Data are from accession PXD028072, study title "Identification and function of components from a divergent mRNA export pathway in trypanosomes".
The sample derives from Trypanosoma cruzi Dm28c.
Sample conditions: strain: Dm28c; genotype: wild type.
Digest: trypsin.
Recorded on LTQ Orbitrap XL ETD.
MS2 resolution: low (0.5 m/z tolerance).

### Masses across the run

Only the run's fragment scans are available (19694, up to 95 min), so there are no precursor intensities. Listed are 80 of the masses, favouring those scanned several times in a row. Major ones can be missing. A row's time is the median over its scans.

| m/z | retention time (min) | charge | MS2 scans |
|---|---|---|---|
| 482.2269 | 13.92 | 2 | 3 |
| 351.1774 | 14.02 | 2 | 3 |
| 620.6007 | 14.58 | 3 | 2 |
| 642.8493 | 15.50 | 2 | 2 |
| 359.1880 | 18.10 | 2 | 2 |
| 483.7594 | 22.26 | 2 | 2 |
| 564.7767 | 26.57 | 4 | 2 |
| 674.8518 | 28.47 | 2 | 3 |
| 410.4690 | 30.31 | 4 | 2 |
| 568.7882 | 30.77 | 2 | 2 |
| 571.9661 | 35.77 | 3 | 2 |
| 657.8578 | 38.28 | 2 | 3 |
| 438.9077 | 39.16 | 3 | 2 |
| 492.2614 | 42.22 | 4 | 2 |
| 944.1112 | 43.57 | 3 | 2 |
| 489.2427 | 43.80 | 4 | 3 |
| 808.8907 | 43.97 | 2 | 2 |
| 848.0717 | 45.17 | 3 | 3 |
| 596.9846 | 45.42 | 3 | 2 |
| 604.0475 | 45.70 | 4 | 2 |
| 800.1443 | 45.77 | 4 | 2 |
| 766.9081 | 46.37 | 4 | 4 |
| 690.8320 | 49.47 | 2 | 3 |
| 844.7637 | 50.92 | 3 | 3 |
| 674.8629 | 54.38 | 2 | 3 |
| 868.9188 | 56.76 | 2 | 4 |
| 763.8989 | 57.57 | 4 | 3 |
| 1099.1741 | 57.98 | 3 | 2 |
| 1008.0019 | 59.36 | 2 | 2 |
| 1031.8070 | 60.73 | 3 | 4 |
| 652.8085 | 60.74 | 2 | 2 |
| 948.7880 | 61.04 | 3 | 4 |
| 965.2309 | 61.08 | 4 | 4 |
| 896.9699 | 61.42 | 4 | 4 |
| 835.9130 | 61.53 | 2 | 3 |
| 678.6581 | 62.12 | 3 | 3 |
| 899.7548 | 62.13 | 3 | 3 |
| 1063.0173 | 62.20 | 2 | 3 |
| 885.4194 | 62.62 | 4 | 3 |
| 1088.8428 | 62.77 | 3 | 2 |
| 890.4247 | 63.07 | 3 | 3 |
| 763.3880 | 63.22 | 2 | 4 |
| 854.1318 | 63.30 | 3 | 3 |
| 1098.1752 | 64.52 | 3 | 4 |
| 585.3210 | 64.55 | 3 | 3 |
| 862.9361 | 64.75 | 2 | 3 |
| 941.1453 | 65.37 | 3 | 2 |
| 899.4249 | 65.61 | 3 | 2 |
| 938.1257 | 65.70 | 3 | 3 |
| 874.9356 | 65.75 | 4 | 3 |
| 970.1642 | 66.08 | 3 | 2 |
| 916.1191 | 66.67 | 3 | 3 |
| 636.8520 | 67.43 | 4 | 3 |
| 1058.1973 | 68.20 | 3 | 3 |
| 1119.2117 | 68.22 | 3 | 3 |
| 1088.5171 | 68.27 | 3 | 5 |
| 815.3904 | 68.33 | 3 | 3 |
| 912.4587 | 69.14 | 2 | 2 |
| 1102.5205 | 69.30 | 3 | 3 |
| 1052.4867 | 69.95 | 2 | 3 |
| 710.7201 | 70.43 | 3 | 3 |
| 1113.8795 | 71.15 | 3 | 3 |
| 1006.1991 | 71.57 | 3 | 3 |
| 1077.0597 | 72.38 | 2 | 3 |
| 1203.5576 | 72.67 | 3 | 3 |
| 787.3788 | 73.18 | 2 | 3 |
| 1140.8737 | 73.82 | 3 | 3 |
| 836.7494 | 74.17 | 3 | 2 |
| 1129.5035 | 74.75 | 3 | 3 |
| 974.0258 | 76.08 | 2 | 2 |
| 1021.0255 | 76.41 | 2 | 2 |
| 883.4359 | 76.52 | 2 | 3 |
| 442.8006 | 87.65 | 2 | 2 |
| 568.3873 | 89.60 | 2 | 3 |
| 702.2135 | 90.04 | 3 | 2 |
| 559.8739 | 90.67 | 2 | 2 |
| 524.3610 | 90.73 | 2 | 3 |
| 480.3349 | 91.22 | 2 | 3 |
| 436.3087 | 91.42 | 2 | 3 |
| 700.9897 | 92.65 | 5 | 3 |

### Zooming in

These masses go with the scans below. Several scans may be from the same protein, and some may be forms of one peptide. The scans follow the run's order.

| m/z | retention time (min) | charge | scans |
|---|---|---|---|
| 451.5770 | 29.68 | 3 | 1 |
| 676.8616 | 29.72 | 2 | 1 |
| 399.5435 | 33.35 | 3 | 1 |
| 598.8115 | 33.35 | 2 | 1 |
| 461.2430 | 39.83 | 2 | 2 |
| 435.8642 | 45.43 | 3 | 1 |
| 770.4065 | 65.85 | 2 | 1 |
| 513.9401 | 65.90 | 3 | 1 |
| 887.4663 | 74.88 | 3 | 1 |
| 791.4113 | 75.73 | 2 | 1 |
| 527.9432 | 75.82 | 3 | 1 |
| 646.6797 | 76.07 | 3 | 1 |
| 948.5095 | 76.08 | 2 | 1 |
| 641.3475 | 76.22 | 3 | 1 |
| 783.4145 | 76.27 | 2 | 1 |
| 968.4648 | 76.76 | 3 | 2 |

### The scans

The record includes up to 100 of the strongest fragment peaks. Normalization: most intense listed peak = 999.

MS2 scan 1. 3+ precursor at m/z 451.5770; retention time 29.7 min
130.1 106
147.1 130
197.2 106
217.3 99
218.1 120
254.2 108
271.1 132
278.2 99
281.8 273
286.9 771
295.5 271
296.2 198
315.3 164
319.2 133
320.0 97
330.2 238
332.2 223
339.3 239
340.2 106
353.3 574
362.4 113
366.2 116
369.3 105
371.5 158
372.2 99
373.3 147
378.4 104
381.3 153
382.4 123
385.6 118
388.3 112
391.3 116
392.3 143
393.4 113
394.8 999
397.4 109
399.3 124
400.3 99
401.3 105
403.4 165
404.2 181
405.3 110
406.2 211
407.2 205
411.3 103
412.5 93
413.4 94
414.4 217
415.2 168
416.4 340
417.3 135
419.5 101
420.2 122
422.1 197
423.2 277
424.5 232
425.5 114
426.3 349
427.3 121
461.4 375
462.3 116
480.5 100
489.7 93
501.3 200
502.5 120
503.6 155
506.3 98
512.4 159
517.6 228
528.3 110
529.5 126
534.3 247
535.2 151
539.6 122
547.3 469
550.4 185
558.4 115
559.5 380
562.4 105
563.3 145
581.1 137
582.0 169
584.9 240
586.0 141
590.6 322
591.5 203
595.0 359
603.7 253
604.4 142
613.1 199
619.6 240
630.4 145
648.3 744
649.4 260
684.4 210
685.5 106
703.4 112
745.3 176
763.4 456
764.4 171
Putative peptide: RGTKFDTDLTAK, 0.99
Marked peaks:
147.1 → y1 +K
218.1 → y2 +A
319.2 → y3 +T
547.3 → y5 +DL
648.3 → y6 +T
763.4 → y7 +D
315.3 → b3 +RGT
353.3 → b6^2+ +KFD
461.4 → b8^2+ +TD
426.3 → b4-NH3
394.8 → b7-H2O^2+
559.5 → b10-H2O^2+
595.0 → b11-H2O^2+
427.3 → b4-NH3 isotope
649.4 → y6 isotope
764.4 → y7 isotope

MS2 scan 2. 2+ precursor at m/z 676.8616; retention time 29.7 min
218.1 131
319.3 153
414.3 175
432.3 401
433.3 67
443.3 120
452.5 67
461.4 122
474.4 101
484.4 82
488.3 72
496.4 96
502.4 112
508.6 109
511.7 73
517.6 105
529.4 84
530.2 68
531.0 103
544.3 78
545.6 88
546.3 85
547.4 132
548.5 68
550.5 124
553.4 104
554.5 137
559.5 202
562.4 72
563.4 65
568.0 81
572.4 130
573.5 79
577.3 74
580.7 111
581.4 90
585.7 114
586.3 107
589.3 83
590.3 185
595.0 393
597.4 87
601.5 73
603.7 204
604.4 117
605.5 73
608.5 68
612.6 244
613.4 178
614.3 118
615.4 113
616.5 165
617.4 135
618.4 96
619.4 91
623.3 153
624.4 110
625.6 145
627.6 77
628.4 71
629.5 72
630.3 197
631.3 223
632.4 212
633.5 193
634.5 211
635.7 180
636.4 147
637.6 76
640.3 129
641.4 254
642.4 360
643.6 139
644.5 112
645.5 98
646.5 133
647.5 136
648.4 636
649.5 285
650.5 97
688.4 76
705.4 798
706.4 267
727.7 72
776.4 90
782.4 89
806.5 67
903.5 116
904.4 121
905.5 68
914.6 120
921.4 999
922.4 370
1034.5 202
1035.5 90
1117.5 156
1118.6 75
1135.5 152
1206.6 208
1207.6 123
Same neutral mass as scan 1, at another charge and at about the same time. Shared peaks include that scan's y2, y3, y5 and y6.
Putative peptide: RGTKFDTDLTAK, 0.99
Marked peaks:
218.1 → y2 +AK
319.3 → y3 +T
432.3 → y4 +L
547.4 → y5 +D
648.4 → y6 +T
443.3 → b4
590.3 → b5 +F
705.4 → b6 +D
806.5 → b7 +T
921.4 → b8 +D
1034.5 → b9 +L
1135.5 → b10 +T
1206.6 → b11 +A
414.3 → y4-H2O
630.3 → y6-H2O
631.3 → y6-NH3
572.4 → b5-H2O
688.4 → b6-NH3
904.4 → b8-NH3
1117.5 → b10-H2O
562.4 → a5
433.3 → y4 isotope
649.5 → y6 isotope
706.4 → b6 isotope
905.5 → b8-NH3 isotope
922.4 → b8 isotope
1035.5 → b9 isotope
1207.6 → b11 isotope

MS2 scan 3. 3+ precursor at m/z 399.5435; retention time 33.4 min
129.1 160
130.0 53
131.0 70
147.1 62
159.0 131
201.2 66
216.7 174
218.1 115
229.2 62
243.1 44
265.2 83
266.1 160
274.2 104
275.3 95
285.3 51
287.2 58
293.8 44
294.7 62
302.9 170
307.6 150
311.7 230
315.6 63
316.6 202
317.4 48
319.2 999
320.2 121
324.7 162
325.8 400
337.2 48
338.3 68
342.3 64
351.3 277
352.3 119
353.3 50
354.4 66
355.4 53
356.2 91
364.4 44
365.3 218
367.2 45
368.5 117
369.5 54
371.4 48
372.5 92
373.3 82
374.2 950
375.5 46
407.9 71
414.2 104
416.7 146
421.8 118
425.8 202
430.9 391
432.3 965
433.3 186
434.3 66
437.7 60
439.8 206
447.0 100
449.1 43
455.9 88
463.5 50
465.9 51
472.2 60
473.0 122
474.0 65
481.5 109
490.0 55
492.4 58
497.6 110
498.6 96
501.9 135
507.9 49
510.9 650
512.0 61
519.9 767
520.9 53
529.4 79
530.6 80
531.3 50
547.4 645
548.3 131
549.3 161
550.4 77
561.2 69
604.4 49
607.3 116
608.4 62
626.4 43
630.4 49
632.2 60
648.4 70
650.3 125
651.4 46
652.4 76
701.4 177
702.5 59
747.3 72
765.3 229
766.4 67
Compared with scan 2, the neutral mass is about 156.10 Da lighter. Recurring here: that scan's y2, y3, y4, y5 and y6. Moved by the same mass: scan 2's b4 to 287.2 (b3 here), b6 to 549.3 (b5 here), b7 to 650.3 (b6 here), b8 to 765.3 (b7 here).
Putative peptide: GTKFDTDLTAK, 0.99
Marked peaks:
147.1 → y1 +K
218.1 → y2 +A
319.2 → y3 +T
432.3 → y4 +L
216.7 → y4^2+
547.4 → y5 +D
274.2 → y5^2+
648.4 → y6 +T
324.7 → y6^2+
455.9 → y8^2+ +FD
519.9 → y9^2+ +K
159.0 → b2 +GT
287.2 → b3 +K
549.3 → b5 +FD
650.3 → b6 +T
325.8 → b6^2+
765.3 → b7 +D
439.8 → b8^2+ +L
129.1 → y1-H2O
510.9 → y9-H2O^2+
374.2 → b7-H2O^2+
430.9 → b8-H2O^2+
433.3 → y4 isotope
548.3 → y5 isotope
550.4 → b5 isotope
651.4 → b6 isotope
766.4 → b7 isotope

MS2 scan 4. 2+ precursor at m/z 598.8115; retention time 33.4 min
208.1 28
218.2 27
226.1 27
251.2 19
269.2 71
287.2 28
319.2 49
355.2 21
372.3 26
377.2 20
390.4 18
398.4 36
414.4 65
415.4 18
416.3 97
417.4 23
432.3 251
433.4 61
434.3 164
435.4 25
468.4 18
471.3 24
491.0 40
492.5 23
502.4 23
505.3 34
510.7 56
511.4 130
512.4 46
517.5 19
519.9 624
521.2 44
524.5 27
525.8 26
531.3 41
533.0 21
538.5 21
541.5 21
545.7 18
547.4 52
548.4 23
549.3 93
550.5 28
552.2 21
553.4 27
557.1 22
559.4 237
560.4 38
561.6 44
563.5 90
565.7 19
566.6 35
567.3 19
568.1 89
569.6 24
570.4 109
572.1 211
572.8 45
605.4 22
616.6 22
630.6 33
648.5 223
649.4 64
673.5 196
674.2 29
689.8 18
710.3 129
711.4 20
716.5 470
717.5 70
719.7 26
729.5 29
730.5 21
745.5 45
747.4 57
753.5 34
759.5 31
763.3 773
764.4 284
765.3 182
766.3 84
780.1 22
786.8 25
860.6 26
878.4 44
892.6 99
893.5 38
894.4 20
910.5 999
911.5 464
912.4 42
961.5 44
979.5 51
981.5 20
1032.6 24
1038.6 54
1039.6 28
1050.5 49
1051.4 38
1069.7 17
The same neutral mass as scan 3, at another charge and at about the same time. Shared peaks include scan 3's b3, b5, y2, y3, y4, y5, y6 and y9^2+.
Putative peptide: GTKFDTDLTAK, 0.99
Marked peaks:
218.2 → y2 +AK
319.2 → y3 +T
432.3 → y4 +L
547.4 → y5 +D
648.5 → y6 +T
763.3 → y7 +D
910.5 → y8 +F
1038.6 → y9 +K
519.9 → y9^2+
570.4 → y10^2+ +T
287.2 → b3 +GTK
434.3 → b4 +F
549.3 → b5 +D
878.4 → b8 +TDL
979.5 → b9 +T
1050.5 → b10 +A
745.5 → y7-H2O
269.2 → b3-H2O
416.3 → b4-H2O
531.3 → b5-H2O
747.4 → b7-H2O
961.5 → b9-H2O
1032.6 → b10-H2O
417.4 → b4-H2O isotope
433.4 → y4 isotope
435.4 → b4 isotope
548.4 → y5 isotope
550.5 → b5 isotope
649.4 → y6 isotope
764.4 → y7 isotope
911.5 → y8 isotope
1039.6 → y9 isotope
1051.4 → b10 isotope

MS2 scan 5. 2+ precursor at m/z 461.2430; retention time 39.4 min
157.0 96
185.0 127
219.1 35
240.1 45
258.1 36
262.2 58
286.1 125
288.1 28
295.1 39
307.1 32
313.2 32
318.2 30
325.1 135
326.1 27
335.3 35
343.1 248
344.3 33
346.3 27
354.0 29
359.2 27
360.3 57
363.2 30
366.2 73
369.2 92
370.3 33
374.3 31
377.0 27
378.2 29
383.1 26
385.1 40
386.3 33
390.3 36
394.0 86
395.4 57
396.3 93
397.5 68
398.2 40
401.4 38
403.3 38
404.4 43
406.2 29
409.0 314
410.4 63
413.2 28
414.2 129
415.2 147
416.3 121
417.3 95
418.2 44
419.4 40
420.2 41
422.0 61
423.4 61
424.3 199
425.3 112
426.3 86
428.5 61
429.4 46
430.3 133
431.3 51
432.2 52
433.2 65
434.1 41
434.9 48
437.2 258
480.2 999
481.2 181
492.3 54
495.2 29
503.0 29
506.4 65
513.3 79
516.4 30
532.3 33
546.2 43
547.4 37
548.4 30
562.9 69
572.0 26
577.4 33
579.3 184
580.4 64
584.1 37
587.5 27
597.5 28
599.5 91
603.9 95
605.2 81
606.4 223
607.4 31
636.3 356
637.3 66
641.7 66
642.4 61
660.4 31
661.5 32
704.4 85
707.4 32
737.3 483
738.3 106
Putative peptide: (+26)-SATGVAFSR, 0.80; alternatively other, 0.20
Marked peaks:
409.0 → y3 +FSR
480.2 → y4 +A
579.3 → y5 +V
636.3 → y6 +G
737.3 → y7 +T
369.2 → y7^2+
185.0 → b2 +(+26)-SA
286.1 → b3 +T
343.1 → b4 +G
513.3 → b6 +VA
325.1 → b4-H2O
424.3 → b5-H2O
495.2 → b6-H2O
258.1 → a3
414.2 → a5
157.0 → a2 or y1-H2O
481.2 → y4 isotope
580.4 → y5 isotope
637.3 → y6 isotope
738.3 → y7 isotope

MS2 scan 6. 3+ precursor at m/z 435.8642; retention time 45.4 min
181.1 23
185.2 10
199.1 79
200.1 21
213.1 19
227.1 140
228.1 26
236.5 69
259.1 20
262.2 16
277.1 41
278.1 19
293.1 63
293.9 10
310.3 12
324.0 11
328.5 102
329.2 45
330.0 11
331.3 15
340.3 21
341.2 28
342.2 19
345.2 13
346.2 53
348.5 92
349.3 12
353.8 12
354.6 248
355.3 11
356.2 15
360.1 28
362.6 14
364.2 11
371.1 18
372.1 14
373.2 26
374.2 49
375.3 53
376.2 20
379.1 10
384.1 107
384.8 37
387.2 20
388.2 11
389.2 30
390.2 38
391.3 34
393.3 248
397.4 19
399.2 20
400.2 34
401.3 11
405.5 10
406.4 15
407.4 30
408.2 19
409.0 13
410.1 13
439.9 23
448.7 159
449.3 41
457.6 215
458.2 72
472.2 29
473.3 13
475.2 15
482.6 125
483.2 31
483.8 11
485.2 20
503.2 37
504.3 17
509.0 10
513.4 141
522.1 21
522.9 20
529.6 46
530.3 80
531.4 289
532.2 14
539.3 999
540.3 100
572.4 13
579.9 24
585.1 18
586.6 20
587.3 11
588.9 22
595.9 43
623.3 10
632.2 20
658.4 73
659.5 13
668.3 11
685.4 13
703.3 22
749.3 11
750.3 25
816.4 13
Putative peptide: EDFEEAIGHMK, 0.99
Marked peaks:
472.2 → y4
293.1 → y5^2+ +I
328.5 → y6^2+ +A
393.3 → y7^2+ +E
457.6 → y8^2+ +E
531.4 → y9^2+ +F
354.6 → y9^3+
588.9 → y10^2+ +D
384.1 → y7-H2O^2+
448.7 → y8-H2O^2+
227.1 → b2-H2O
503.2 → b4-H2O
504.3 → b4-H2O isotope

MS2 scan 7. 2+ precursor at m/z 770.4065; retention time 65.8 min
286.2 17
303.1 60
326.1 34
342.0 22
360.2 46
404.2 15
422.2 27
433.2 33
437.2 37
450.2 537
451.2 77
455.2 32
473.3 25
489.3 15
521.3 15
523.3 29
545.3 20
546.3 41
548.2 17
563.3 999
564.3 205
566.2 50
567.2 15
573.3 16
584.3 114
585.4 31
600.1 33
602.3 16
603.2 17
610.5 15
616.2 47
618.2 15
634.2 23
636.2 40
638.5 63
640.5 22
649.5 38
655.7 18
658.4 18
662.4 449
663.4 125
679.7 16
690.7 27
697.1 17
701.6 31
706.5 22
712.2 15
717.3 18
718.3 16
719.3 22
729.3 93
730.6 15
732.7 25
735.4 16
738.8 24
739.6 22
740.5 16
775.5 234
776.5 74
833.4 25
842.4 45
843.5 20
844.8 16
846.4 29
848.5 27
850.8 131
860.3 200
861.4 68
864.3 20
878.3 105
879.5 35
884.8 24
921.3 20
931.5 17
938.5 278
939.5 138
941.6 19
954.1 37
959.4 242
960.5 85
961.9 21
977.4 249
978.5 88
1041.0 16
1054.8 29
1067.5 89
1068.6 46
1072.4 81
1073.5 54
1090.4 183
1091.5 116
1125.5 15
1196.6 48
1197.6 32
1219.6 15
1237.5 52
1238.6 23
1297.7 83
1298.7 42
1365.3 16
Putative peptide: ELTEEYLVLFQR, 0.99
Marked peaks:
303.1 → y2 +QR
450.2 → y3 +F
563.3 → y4 +L
662.4 → y5 +V
775.5 → y6 +L
938.5 → y7 +Y
1067.5 → y8 +E
1196.6 → y9 +E
1297.7 → y10 +T
473.3 → b4
878.3 → b7 +EYL
977.4 → b8 +V
1090.4 → b9 +L
1237.5 → b10 +F
433.2 → y3-NH3
546.3 → y4-NH3
326.1 → b3-H2O
455.2 → b4-H2O
584.3 → b5-H2O
860.3 → b7-H2O
959.4 → b8-H2O
1072.4 → b9-H2O
451.2 → y3 isotope
564.3 → y4 isotope
585.4 → b5-H2O isotope
663.4 → y5 isotope
776.5 → y6 isotope
861.4 → b7-H2O isotope
879.5 → b7 isotope
939.5 → y7 isotope
960.5 → b8-H2O isotope
978.5 → b8 isotope
1068.6 → y8 isotope
1073.5 → b9-H2O isotope
1091.5 → b9 isotope
1197.6 → y9 isotope
1238.6 → b10 isotope
1298.7 → y10 isotope

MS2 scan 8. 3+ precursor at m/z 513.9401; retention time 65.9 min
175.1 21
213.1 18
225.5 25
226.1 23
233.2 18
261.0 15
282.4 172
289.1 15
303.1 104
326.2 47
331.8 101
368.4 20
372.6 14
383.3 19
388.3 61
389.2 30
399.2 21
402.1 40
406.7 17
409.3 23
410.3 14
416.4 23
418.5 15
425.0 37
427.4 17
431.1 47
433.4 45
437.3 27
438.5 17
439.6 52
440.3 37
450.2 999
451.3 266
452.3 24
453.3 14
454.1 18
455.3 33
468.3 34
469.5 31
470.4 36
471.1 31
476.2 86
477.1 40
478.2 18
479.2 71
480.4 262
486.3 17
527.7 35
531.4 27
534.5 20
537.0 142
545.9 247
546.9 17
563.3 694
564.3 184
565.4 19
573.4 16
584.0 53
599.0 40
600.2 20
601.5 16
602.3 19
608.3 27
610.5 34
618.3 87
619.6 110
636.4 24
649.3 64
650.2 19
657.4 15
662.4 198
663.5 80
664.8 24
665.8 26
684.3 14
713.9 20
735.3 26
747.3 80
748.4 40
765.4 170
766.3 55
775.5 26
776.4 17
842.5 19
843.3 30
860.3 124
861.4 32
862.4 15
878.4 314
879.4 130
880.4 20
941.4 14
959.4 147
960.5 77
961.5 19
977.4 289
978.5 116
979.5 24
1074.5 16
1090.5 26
Same neutral mass as scan 7, in a different charge state and at about the same time. Shared peaks include that scan's b7, b8, b9, y2, y3, y4, y5 and y6.
Putative peptide: ELTEEYLVLFQR, 0.99
Marked peaks:
175.1 → y1 +R
303.1 → y2 +Q
450.2 → y3 +F
563.3 → y4 +L
282.4 → y4^2+
662.4 → y5 +V
331.8 → y5^2+
775.5 → y6 +L
388.3 → y6^2+
534.5 → y8^2+ +EY
599.0 → y9^2+ +E
649.3 → y10^2+ +T
765.4 → b6
878.4 → b7 +L
977.4 → b8 +V
1090.5 → b9 +L
545.9 → b9^2+
619.6 → b10^2+ +F
326.2 → b3-H2O
455.3 → b4-H2O
747.3 → b6-H2O
959.4 → b8-H2O
480.4 → b8-H2O^2+
537.0 → b9-H2O^2+
451.3 → y3 isotope
564.3 → y4 isotope
663.5 → y5 isotope
748.4 → b6-H2O isotope
766.3 → b6 isotope
879.4 → b7 isotope
960.5 → b8-H2O isotope
978.5 → b8 isotope

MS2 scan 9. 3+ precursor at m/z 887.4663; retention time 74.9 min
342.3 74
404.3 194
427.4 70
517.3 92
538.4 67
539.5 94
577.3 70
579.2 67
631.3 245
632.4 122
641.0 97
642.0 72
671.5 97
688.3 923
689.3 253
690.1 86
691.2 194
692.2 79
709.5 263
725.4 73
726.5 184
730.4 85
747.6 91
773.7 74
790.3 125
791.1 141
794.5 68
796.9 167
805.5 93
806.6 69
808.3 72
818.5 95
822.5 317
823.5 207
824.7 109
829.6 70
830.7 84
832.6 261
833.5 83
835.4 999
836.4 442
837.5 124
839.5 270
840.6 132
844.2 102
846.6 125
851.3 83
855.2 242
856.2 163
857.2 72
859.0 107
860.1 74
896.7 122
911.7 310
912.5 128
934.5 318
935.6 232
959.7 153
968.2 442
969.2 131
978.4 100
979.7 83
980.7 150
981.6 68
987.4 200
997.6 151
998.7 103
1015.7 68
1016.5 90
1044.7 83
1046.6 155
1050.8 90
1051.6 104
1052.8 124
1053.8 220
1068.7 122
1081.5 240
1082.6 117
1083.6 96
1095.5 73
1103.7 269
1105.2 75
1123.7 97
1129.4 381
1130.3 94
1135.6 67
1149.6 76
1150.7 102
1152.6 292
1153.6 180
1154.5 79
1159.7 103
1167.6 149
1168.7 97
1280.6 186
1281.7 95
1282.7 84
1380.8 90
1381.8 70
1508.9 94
Putative peptide: LNNITGLLGTAVNVQAM(ox)VFGNINDR, 0.99
Marked peaks:
404.3 → y3 +NDR
517.3 → y4 +I
631.3 → y5 +N
688.3 → y6 +G
835.4 → y7 +F
934.5 → y8 +V
1081.5 → y9 +M(ox)
1152.6 → y10 +A
1280.6 → y11 +Q
747.6 → y13^2+ +NV
796.9 → y14^2+ +V
832.6 → y15^2+ +A
911.7 → y17^2+ +GT
968.2 → y18^2+ +L
1103.7 → y21^2+ +TGL
342.3 → b3 +LNN
726.5 → b7
839.5 → b8 +L
997.6 → b10 +GT
1068.7 → b11 +A
1167.6 → b12 +V
1380.8 → b14 +NV
1508.9 → b15 +Q
1129.4 → b22^2+
1135.6 → y10-NH3
538.4 → b5-H2O
822.5 → b8-NH3
1051.6 → b11-NH3
1149.6 → b12-H2O
427.4 → a4
632.4 → y5 isotope
689.3 → y6 isotope
823.5 → b8-NH3 isotope
836.4 → y7 isotope
840.6 → b8 isotope
935.6 → y8 isotope
998.7 → b10 isotope
1082.6 → y9 isotope
1153.6 → y10 isotope
1168.7 → b12 isotope
1381.8 → b14 isotope

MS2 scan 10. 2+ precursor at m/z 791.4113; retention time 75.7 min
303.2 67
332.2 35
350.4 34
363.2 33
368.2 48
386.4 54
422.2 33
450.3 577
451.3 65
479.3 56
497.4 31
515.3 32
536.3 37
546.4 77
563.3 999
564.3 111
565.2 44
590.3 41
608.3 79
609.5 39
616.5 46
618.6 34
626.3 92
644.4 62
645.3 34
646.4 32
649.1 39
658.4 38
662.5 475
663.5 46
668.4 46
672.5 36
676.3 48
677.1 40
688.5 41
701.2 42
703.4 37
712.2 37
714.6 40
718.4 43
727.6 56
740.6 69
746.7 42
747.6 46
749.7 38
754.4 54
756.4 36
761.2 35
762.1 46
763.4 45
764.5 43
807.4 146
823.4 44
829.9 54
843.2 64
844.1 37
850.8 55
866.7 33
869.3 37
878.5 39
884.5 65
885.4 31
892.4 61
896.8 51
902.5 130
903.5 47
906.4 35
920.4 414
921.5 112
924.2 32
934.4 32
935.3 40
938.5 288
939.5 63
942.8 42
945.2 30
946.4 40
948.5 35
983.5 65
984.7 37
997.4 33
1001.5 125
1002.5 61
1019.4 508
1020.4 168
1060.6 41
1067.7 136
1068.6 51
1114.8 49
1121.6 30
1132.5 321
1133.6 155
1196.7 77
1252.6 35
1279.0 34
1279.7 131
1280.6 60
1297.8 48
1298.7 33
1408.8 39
Against scan 8, this peptide measures about 42.01 Da heavier. The peaks in common include that scan's y2, y3, y4 and y5. Moved by the same mass: scan 8's b6 to 807.4, b7 to 920.4, b8 to 1019.4, b9 to 1132.5.
Putative peptide: (ac)-ELTEEYLVLFQR, 0.90
Marked peaks:
303.2 → y2 +QR
450.3 → y3 +F
563.3 → y4 +L
662.5 → y5 +V
938.5 → y7 +YL
1067.7 → y8 +E
1196.7 → y9 +E
1297.8 → y10 +T
515.3 → b4
807.4 → b6 +EY
920.4 → b7 +L
1019.4 → b8 +V
1132.5 → b9 +L
1279.7 → b10 +F
368.2 → b3-H2O
497.4 → b4-H2O
626.3 → b5-H2O
902.5 → b7-H2O
1001.5 → b8-H2O
451.3 → y3 isotope
564.3 → y4 isotope
663.5 → y5 isotope
903.5 → b7-H2O isotope
921.5 → b7 isotope
939.5 → y7 isotope
1002.5 → b8-H2O isotope
1020.4 → b8 isotope
1068.6 → y8 isotope
1133.6 → b9 isotope
1298.7 → y10 isotope

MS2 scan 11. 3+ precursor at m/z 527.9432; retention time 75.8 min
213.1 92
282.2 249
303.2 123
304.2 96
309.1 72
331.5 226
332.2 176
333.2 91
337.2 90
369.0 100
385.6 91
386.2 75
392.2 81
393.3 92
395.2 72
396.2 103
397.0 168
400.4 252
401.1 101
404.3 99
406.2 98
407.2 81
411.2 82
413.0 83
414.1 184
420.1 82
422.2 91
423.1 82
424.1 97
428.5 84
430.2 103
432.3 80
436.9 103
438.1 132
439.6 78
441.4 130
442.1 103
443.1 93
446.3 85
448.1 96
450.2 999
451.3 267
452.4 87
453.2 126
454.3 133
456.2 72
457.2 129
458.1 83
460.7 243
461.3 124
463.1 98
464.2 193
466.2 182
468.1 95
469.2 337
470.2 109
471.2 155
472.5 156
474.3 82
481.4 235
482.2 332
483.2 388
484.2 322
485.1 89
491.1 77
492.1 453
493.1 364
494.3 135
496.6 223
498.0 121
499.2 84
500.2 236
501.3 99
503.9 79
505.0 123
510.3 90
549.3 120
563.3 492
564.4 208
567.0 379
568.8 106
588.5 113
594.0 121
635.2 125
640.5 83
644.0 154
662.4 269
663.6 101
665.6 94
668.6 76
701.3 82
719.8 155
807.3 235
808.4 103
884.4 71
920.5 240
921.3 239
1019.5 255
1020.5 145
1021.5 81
The same neutral mass as scan 10, in a different charge state and at about the same time. Shared peaks include that scan's b6, b7, b8, y2, y3, y4 and y5.
Putative peptide: (ac)-ELTEEYLVLFQR, 0.65; alternatively other, 0.35
Marked peaks:
303.2 → y2 +QR
450.2 → y3 +F
563.3 → y4 +L
662.4 → y5 +V
386.2 → b3 +(ac)-ELT
807.3 → b6 +EEY
404.3 → b6^2+
920.5 → b7 +L
460.7 → b7^2+
1019.5 → b8 +V
510.3 → b8^2+
567.0 → b9^2+ +L
432.3 → y3-H2O
395.2 → b6-H2O^2+
640.5 → b10^2+ or y10-H2O^2+
451.3 → y3 isotope
564.4 → y4 isotope
663.6 → y5 isotope
808.4 → b6 isotope
1020.5 → b8 isotope

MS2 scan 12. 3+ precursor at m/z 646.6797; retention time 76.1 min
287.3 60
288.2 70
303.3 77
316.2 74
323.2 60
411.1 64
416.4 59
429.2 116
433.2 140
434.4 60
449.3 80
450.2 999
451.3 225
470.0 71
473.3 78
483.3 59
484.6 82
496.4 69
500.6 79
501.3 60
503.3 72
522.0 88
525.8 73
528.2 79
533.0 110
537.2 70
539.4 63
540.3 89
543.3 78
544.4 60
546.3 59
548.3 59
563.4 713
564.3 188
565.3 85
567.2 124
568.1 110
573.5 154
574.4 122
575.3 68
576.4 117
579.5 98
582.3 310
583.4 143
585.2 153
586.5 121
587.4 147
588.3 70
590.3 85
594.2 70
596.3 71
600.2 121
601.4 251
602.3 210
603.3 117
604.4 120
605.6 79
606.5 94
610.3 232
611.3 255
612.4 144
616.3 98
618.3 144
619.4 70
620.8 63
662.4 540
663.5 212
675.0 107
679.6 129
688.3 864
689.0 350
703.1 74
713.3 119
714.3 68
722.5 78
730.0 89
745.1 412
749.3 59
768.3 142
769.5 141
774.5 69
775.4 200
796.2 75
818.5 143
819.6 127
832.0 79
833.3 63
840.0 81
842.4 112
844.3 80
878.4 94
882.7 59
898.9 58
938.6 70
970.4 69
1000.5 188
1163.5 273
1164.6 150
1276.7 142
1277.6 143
Compared with scan 10, the neutral mass is about 356.21 Da heavier. Recurring here: scan 10's y2, y3, y4, y5 and y7. Moved by the same mass: that scan's b6 to 1163.5 (b9 here), b7 to 1276.7 (b10 here).
Putative peptide: (ac)-DLKELTEEYLVLFQR, 0.75; alternatively other, 0.25
Marked peaks:
303.3 → y2 +QR
450.2 → y3 +F
563.4 → y4 +L
662.4 → y5 +V
775.4 → y6 +L
938.6 → y7 +Y
470.0 → y7^2+
528.2 → b4
1000.5 → b8
1163.5 → b9 +Y
582.3 → b9^2+
1276.7 → b10 +L
688.3 → b11^2+ +V
745.1 → b12^2+ +L
818.5 → b13^2+ +F
433.2 → y3-NH3
546.3 → y4-NH3
573.5 → b9-H2O^2+
679.6 → b11-H2O^2+
451.3 → y3 isotope
564.3 → y4 isotope
663.5 → y5 isotope
1164.6 → b9 isotope
1277.6 → b10 isotope

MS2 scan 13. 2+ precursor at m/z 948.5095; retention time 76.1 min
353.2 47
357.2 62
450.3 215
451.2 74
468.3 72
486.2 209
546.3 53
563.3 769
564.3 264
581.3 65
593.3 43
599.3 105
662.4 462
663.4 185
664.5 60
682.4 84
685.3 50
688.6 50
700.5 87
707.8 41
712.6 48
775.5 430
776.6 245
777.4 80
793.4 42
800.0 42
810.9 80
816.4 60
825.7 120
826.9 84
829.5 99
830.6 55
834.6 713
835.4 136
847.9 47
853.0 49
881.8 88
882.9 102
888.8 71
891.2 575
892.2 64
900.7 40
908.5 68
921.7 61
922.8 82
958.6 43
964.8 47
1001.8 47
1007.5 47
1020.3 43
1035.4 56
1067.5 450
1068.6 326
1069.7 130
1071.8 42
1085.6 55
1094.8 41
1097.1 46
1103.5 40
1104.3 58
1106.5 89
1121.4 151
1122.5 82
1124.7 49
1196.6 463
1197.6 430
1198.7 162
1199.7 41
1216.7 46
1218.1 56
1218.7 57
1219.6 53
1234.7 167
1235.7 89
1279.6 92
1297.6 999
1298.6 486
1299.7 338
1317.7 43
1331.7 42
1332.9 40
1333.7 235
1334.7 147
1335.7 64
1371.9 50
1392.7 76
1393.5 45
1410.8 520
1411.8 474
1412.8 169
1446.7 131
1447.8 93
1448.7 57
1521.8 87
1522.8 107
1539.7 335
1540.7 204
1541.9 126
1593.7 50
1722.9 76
Relative to scan 8, this peptide measures about 356.21 Da heavier. Shared peaks include scan 8's y3, y4, y5 and y6. Moved by the same mass: that scan's b6 to 1121.4 (b9 here), b7 to 1234.7 (b10 here), b8 to 1333.7 (b11 here), b9 to 1446.7 (b12 here).
Putative peptide: DLKELTEEYLVLFQR, 0.99
Marked peaks:
450.3 → y3 +FQR
563.3 → y4 +L
662.4 → y5 +V
775.5 → y6 +L
1067.5 → y8 +EY
1196.6 → y9 +E
1297.6 → y10 +T
1410.8 → y11 +L
1539.7 → y12 +E
834.6 → y13^2+ +K
891.2 → y14^2+ +L
357.2 → b3 +DLK
486.2 → b4 +E
599.3 → b5 +L
700.5 → b6 +T
829.5 → b7 +E
958.6 → b8 +E
1121.4 → b9 +Y
1234.7 → b10 +L
1333.7 → b11 +V
1446.7 → b12 +L
1593.7 → b13 +F
546.3 → y4-NH3
1279.6 → y10-H2O
1392.7 → y11-H2O
1521.8 → y12-H2O
1522.8 → y12-NH3
825.7 → y13-H2O^2+
468.3 → b4-H2O
581.3 → b5-H2O
682.4 → b6-H2O
1103.5 → b9-H2O
1216.7 → b10-H2O
451.2 → y3 isotope
564.3 → y4 isotope
663.4 → y5 isotope
776.6 → y6 isotope
830.6 → b7 isotope
1068.6 → y8 isotope
1122.5 → b9 isotope
1197.6 → y9 isotope
1235.7 → b10 isotope
1298.6 → y10 isotope
1334.7 → b11 isotope
1411.8 → y11 isotope
1447.8 → b12 isotope
1540.7 → y12 isotope

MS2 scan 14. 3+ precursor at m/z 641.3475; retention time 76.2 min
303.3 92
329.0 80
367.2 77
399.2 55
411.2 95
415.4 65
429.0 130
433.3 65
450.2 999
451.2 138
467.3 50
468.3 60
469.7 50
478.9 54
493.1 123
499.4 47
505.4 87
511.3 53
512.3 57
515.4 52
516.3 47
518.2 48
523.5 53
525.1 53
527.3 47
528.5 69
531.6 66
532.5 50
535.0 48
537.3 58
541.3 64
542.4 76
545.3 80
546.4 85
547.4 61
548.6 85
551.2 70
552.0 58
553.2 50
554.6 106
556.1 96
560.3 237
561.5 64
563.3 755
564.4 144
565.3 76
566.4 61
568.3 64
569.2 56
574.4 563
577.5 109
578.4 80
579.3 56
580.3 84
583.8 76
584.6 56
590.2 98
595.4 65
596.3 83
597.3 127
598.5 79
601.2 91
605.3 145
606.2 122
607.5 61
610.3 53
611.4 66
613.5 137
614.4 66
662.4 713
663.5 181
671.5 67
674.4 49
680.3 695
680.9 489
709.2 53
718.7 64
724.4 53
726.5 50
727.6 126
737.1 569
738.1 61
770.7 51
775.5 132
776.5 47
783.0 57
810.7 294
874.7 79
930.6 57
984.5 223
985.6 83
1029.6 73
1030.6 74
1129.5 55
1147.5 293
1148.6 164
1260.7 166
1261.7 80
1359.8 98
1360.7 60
Compared with scan 13, the neutral mass is about 26.02 Da heavier. Recurring here: scan 13's y3, y4, y5 and y6. Shifted by that mass: that scan's b4 to 512.3, b6 to 726.5, b8 to 984.5, b9 to 1147.5, b10 to 1260.7.
Putative peptide: (+26)-DLKELTEEYLVLFQR, 0.65; alternatively other, 0.35
Marked peaks:
303.3 → y2 +QR
450.2 → y3 +F
563.3 → y4 +L
662.4 → y5 +V
775.5 → y6 +L
512.3 → b4
726.5 → b6 +LT
984.5 → b8 +EE
493.1 → b8^2+
1147.5 → b9 +Y
574.4 → b9^2+
1260.7 → b10 +L
1359.8 → b11 +V
680.3 → b11^2+
737.1 → b12^2+ +L
810.7 → b13^2+ +F
545.3 → y4-H2O
597.3 → a5
451.2 → y3 isotope
564.4 → y4 isotope
663.5 → y5 isotope
776.5 → y6 isotope
985.6 → b8 isotope
1148.6 → b9 isotope
1261.7 → b10 isotope
1360.7 → b11 isotope

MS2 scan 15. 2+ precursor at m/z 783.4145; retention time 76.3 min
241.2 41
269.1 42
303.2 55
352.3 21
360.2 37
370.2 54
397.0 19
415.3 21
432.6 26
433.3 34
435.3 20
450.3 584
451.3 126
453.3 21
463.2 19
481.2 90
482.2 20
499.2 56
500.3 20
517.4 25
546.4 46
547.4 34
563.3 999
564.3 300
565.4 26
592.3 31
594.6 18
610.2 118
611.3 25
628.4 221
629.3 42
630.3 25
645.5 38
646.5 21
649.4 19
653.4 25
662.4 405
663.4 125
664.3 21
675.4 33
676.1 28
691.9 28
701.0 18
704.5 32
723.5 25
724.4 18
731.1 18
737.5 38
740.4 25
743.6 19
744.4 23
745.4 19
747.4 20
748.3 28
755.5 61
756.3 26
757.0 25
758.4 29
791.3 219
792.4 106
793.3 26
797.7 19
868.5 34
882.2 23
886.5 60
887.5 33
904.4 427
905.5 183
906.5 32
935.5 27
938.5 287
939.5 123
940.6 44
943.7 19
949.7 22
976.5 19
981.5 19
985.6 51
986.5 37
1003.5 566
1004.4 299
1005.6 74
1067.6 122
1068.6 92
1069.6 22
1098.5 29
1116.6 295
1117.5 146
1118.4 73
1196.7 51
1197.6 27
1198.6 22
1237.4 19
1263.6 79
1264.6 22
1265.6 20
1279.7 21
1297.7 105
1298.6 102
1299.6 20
Relative to scan 8, this peptide measures about 26.02 Da heavier. The peaks in common include scan 8's y2, y3, y4 and y5. Moved by the same mass: scan 8's b6 to 791.3, b7 to 904.4, b8 to 1003.5, b9 to 1116.6.
Putative peptide: (+26)-ELTEEYLVLFQR, 0.90
Marked peaks:
303.2 → y2 +QR
450.3 → y3 +F
563.3 → y4 +L
662.4 → y5 +V
938.5 → y7 +YL
1067.6 → y8 +E
1196.7 → y9 +E
1297.7 → y10 +T
269.1 → b2 +(+26)-EL
370.2 → b3 +T
499.2 → b4 +E
628.4 → b5 +E
791.3 → b6 +Y
904.4 → b7 +L
1003.5 → b8 +V
1116.6 → b9 +L
1263.6 → b10 +F
433.3 → y3-NH3
1279.7 → y10-H2O
481.2 → b4-H2O
610.2 → b5-H2O
1098.5 → b9-H2O
241.2 → a2
451.3 → y3 isotope
500.3 → b4 isotope
564.3 → y4 isotope
611.3 → b5-H2O isotope
629.3 → b5 isotope
663.4 → y5 isotope
792.4 → b6 isotope
905.5 → b7 isotope
939.5 → y7 isotope
1004.4 → b8 isotope
1068.6 → y8 isotope
1117.5 → b9 isotope
1197.6 → y9 isotope
1264.6 → b10 isotope
1298.6 → y10 isotope

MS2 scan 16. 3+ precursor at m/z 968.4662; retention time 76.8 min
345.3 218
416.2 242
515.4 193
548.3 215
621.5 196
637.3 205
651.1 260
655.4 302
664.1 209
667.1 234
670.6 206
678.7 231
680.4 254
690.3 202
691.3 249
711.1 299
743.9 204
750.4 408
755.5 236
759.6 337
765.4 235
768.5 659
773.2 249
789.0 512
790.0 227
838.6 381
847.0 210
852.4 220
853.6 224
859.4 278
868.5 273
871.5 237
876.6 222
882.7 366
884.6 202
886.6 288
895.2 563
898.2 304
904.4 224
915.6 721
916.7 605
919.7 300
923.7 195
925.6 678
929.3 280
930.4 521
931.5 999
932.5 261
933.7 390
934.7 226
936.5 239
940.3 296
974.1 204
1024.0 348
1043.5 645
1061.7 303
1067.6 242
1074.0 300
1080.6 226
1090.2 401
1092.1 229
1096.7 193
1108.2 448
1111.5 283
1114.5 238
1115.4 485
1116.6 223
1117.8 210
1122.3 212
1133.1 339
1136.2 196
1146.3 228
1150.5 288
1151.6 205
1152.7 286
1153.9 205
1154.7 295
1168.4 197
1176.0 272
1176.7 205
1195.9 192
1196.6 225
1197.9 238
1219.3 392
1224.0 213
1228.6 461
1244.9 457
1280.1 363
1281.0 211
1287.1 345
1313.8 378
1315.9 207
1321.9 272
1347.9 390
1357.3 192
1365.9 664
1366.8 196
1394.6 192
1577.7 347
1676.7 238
Putative peptide: SPSTGENFFFGEYLVNAQGEDVVAGIR, 0.90
Marked peaks:
345.3 → y3 +GIR
416.2 → y4 +A
515.4 → y5 +V
915.6 → y9
1043.5 → y10 +Q
1228.6 → y12 +NA
789.0 → b14^2+
838.6 → b15^2+ +V
1024.0 → b19^2+
1244.9 → b23^2+
1280.1 → b24^2+ +A
886.6 → b16-H2O^2+ or y17-H2O^2+
895.2 → b16^2+ or y17^2+
1114.5 → y11 or b10

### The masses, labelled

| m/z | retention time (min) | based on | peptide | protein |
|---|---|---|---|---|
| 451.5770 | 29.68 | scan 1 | RGTKFDTDLTAK | ppdk2 |
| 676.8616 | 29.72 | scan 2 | RGTKFDTDLTAK | ppdk2 |
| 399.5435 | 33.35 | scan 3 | GTKFDTDLTAK | ppdk2 |
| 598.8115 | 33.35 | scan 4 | GTKFDTDLTAK | ppdk2 |
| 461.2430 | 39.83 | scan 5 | (+26)-SATGVAFSR (uncertain) | ppdk2, if the peptide is right |
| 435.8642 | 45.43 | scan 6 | EDFEEAIGHMK | ppdk2 |
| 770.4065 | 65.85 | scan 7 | ELTEEYLVLFQR | ppdk2 |
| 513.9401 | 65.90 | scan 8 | ELTEEYLVLFQR | ppdk2 |
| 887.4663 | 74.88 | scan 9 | LNNITGLLGTAVNVQAM(ox)VFGNINDR | ppdk2 |
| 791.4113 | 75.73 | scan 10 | (ac)-ELTEEYLVLFQR | ppdk2 |
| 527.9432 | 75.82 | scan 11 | (ac)-ELTEEYLVLFQR (uncertain) | ppdk2, if the peptide is right |
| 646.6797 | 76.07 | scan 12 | (ac)-DLKELTEEYLVLFQR (uncertain) | ppdk2, if the peptide is right |
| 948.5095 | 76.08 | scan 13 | DLKELTEEYLVLFQR | ppdk2 |
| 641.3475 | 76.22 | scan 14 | (+26)-DLKELTEEYLVLFQR (uncertain) | ppdk2, if the peptide is right |
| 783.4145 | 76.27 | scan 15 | (+26)-ELTEEYLVLFQR | ppdk2 |
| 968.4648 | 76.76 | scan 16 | SPSTGENFFFGEYLVNAQGEDVVAGIR | ppdk2 |

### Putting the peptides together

- Scans 1, 2, 3, 4, 6, 7, 8, 9, 10, 13, 15 and 16: 7 peptides of Pyruvate, phosphate dikinase (ppdk2, Q9GN79). These scans cover residues 156-166, 169-195, 231-255 and 265-291 of its 913 residues. Scans 5, 11, 12 and 14 may belong here too.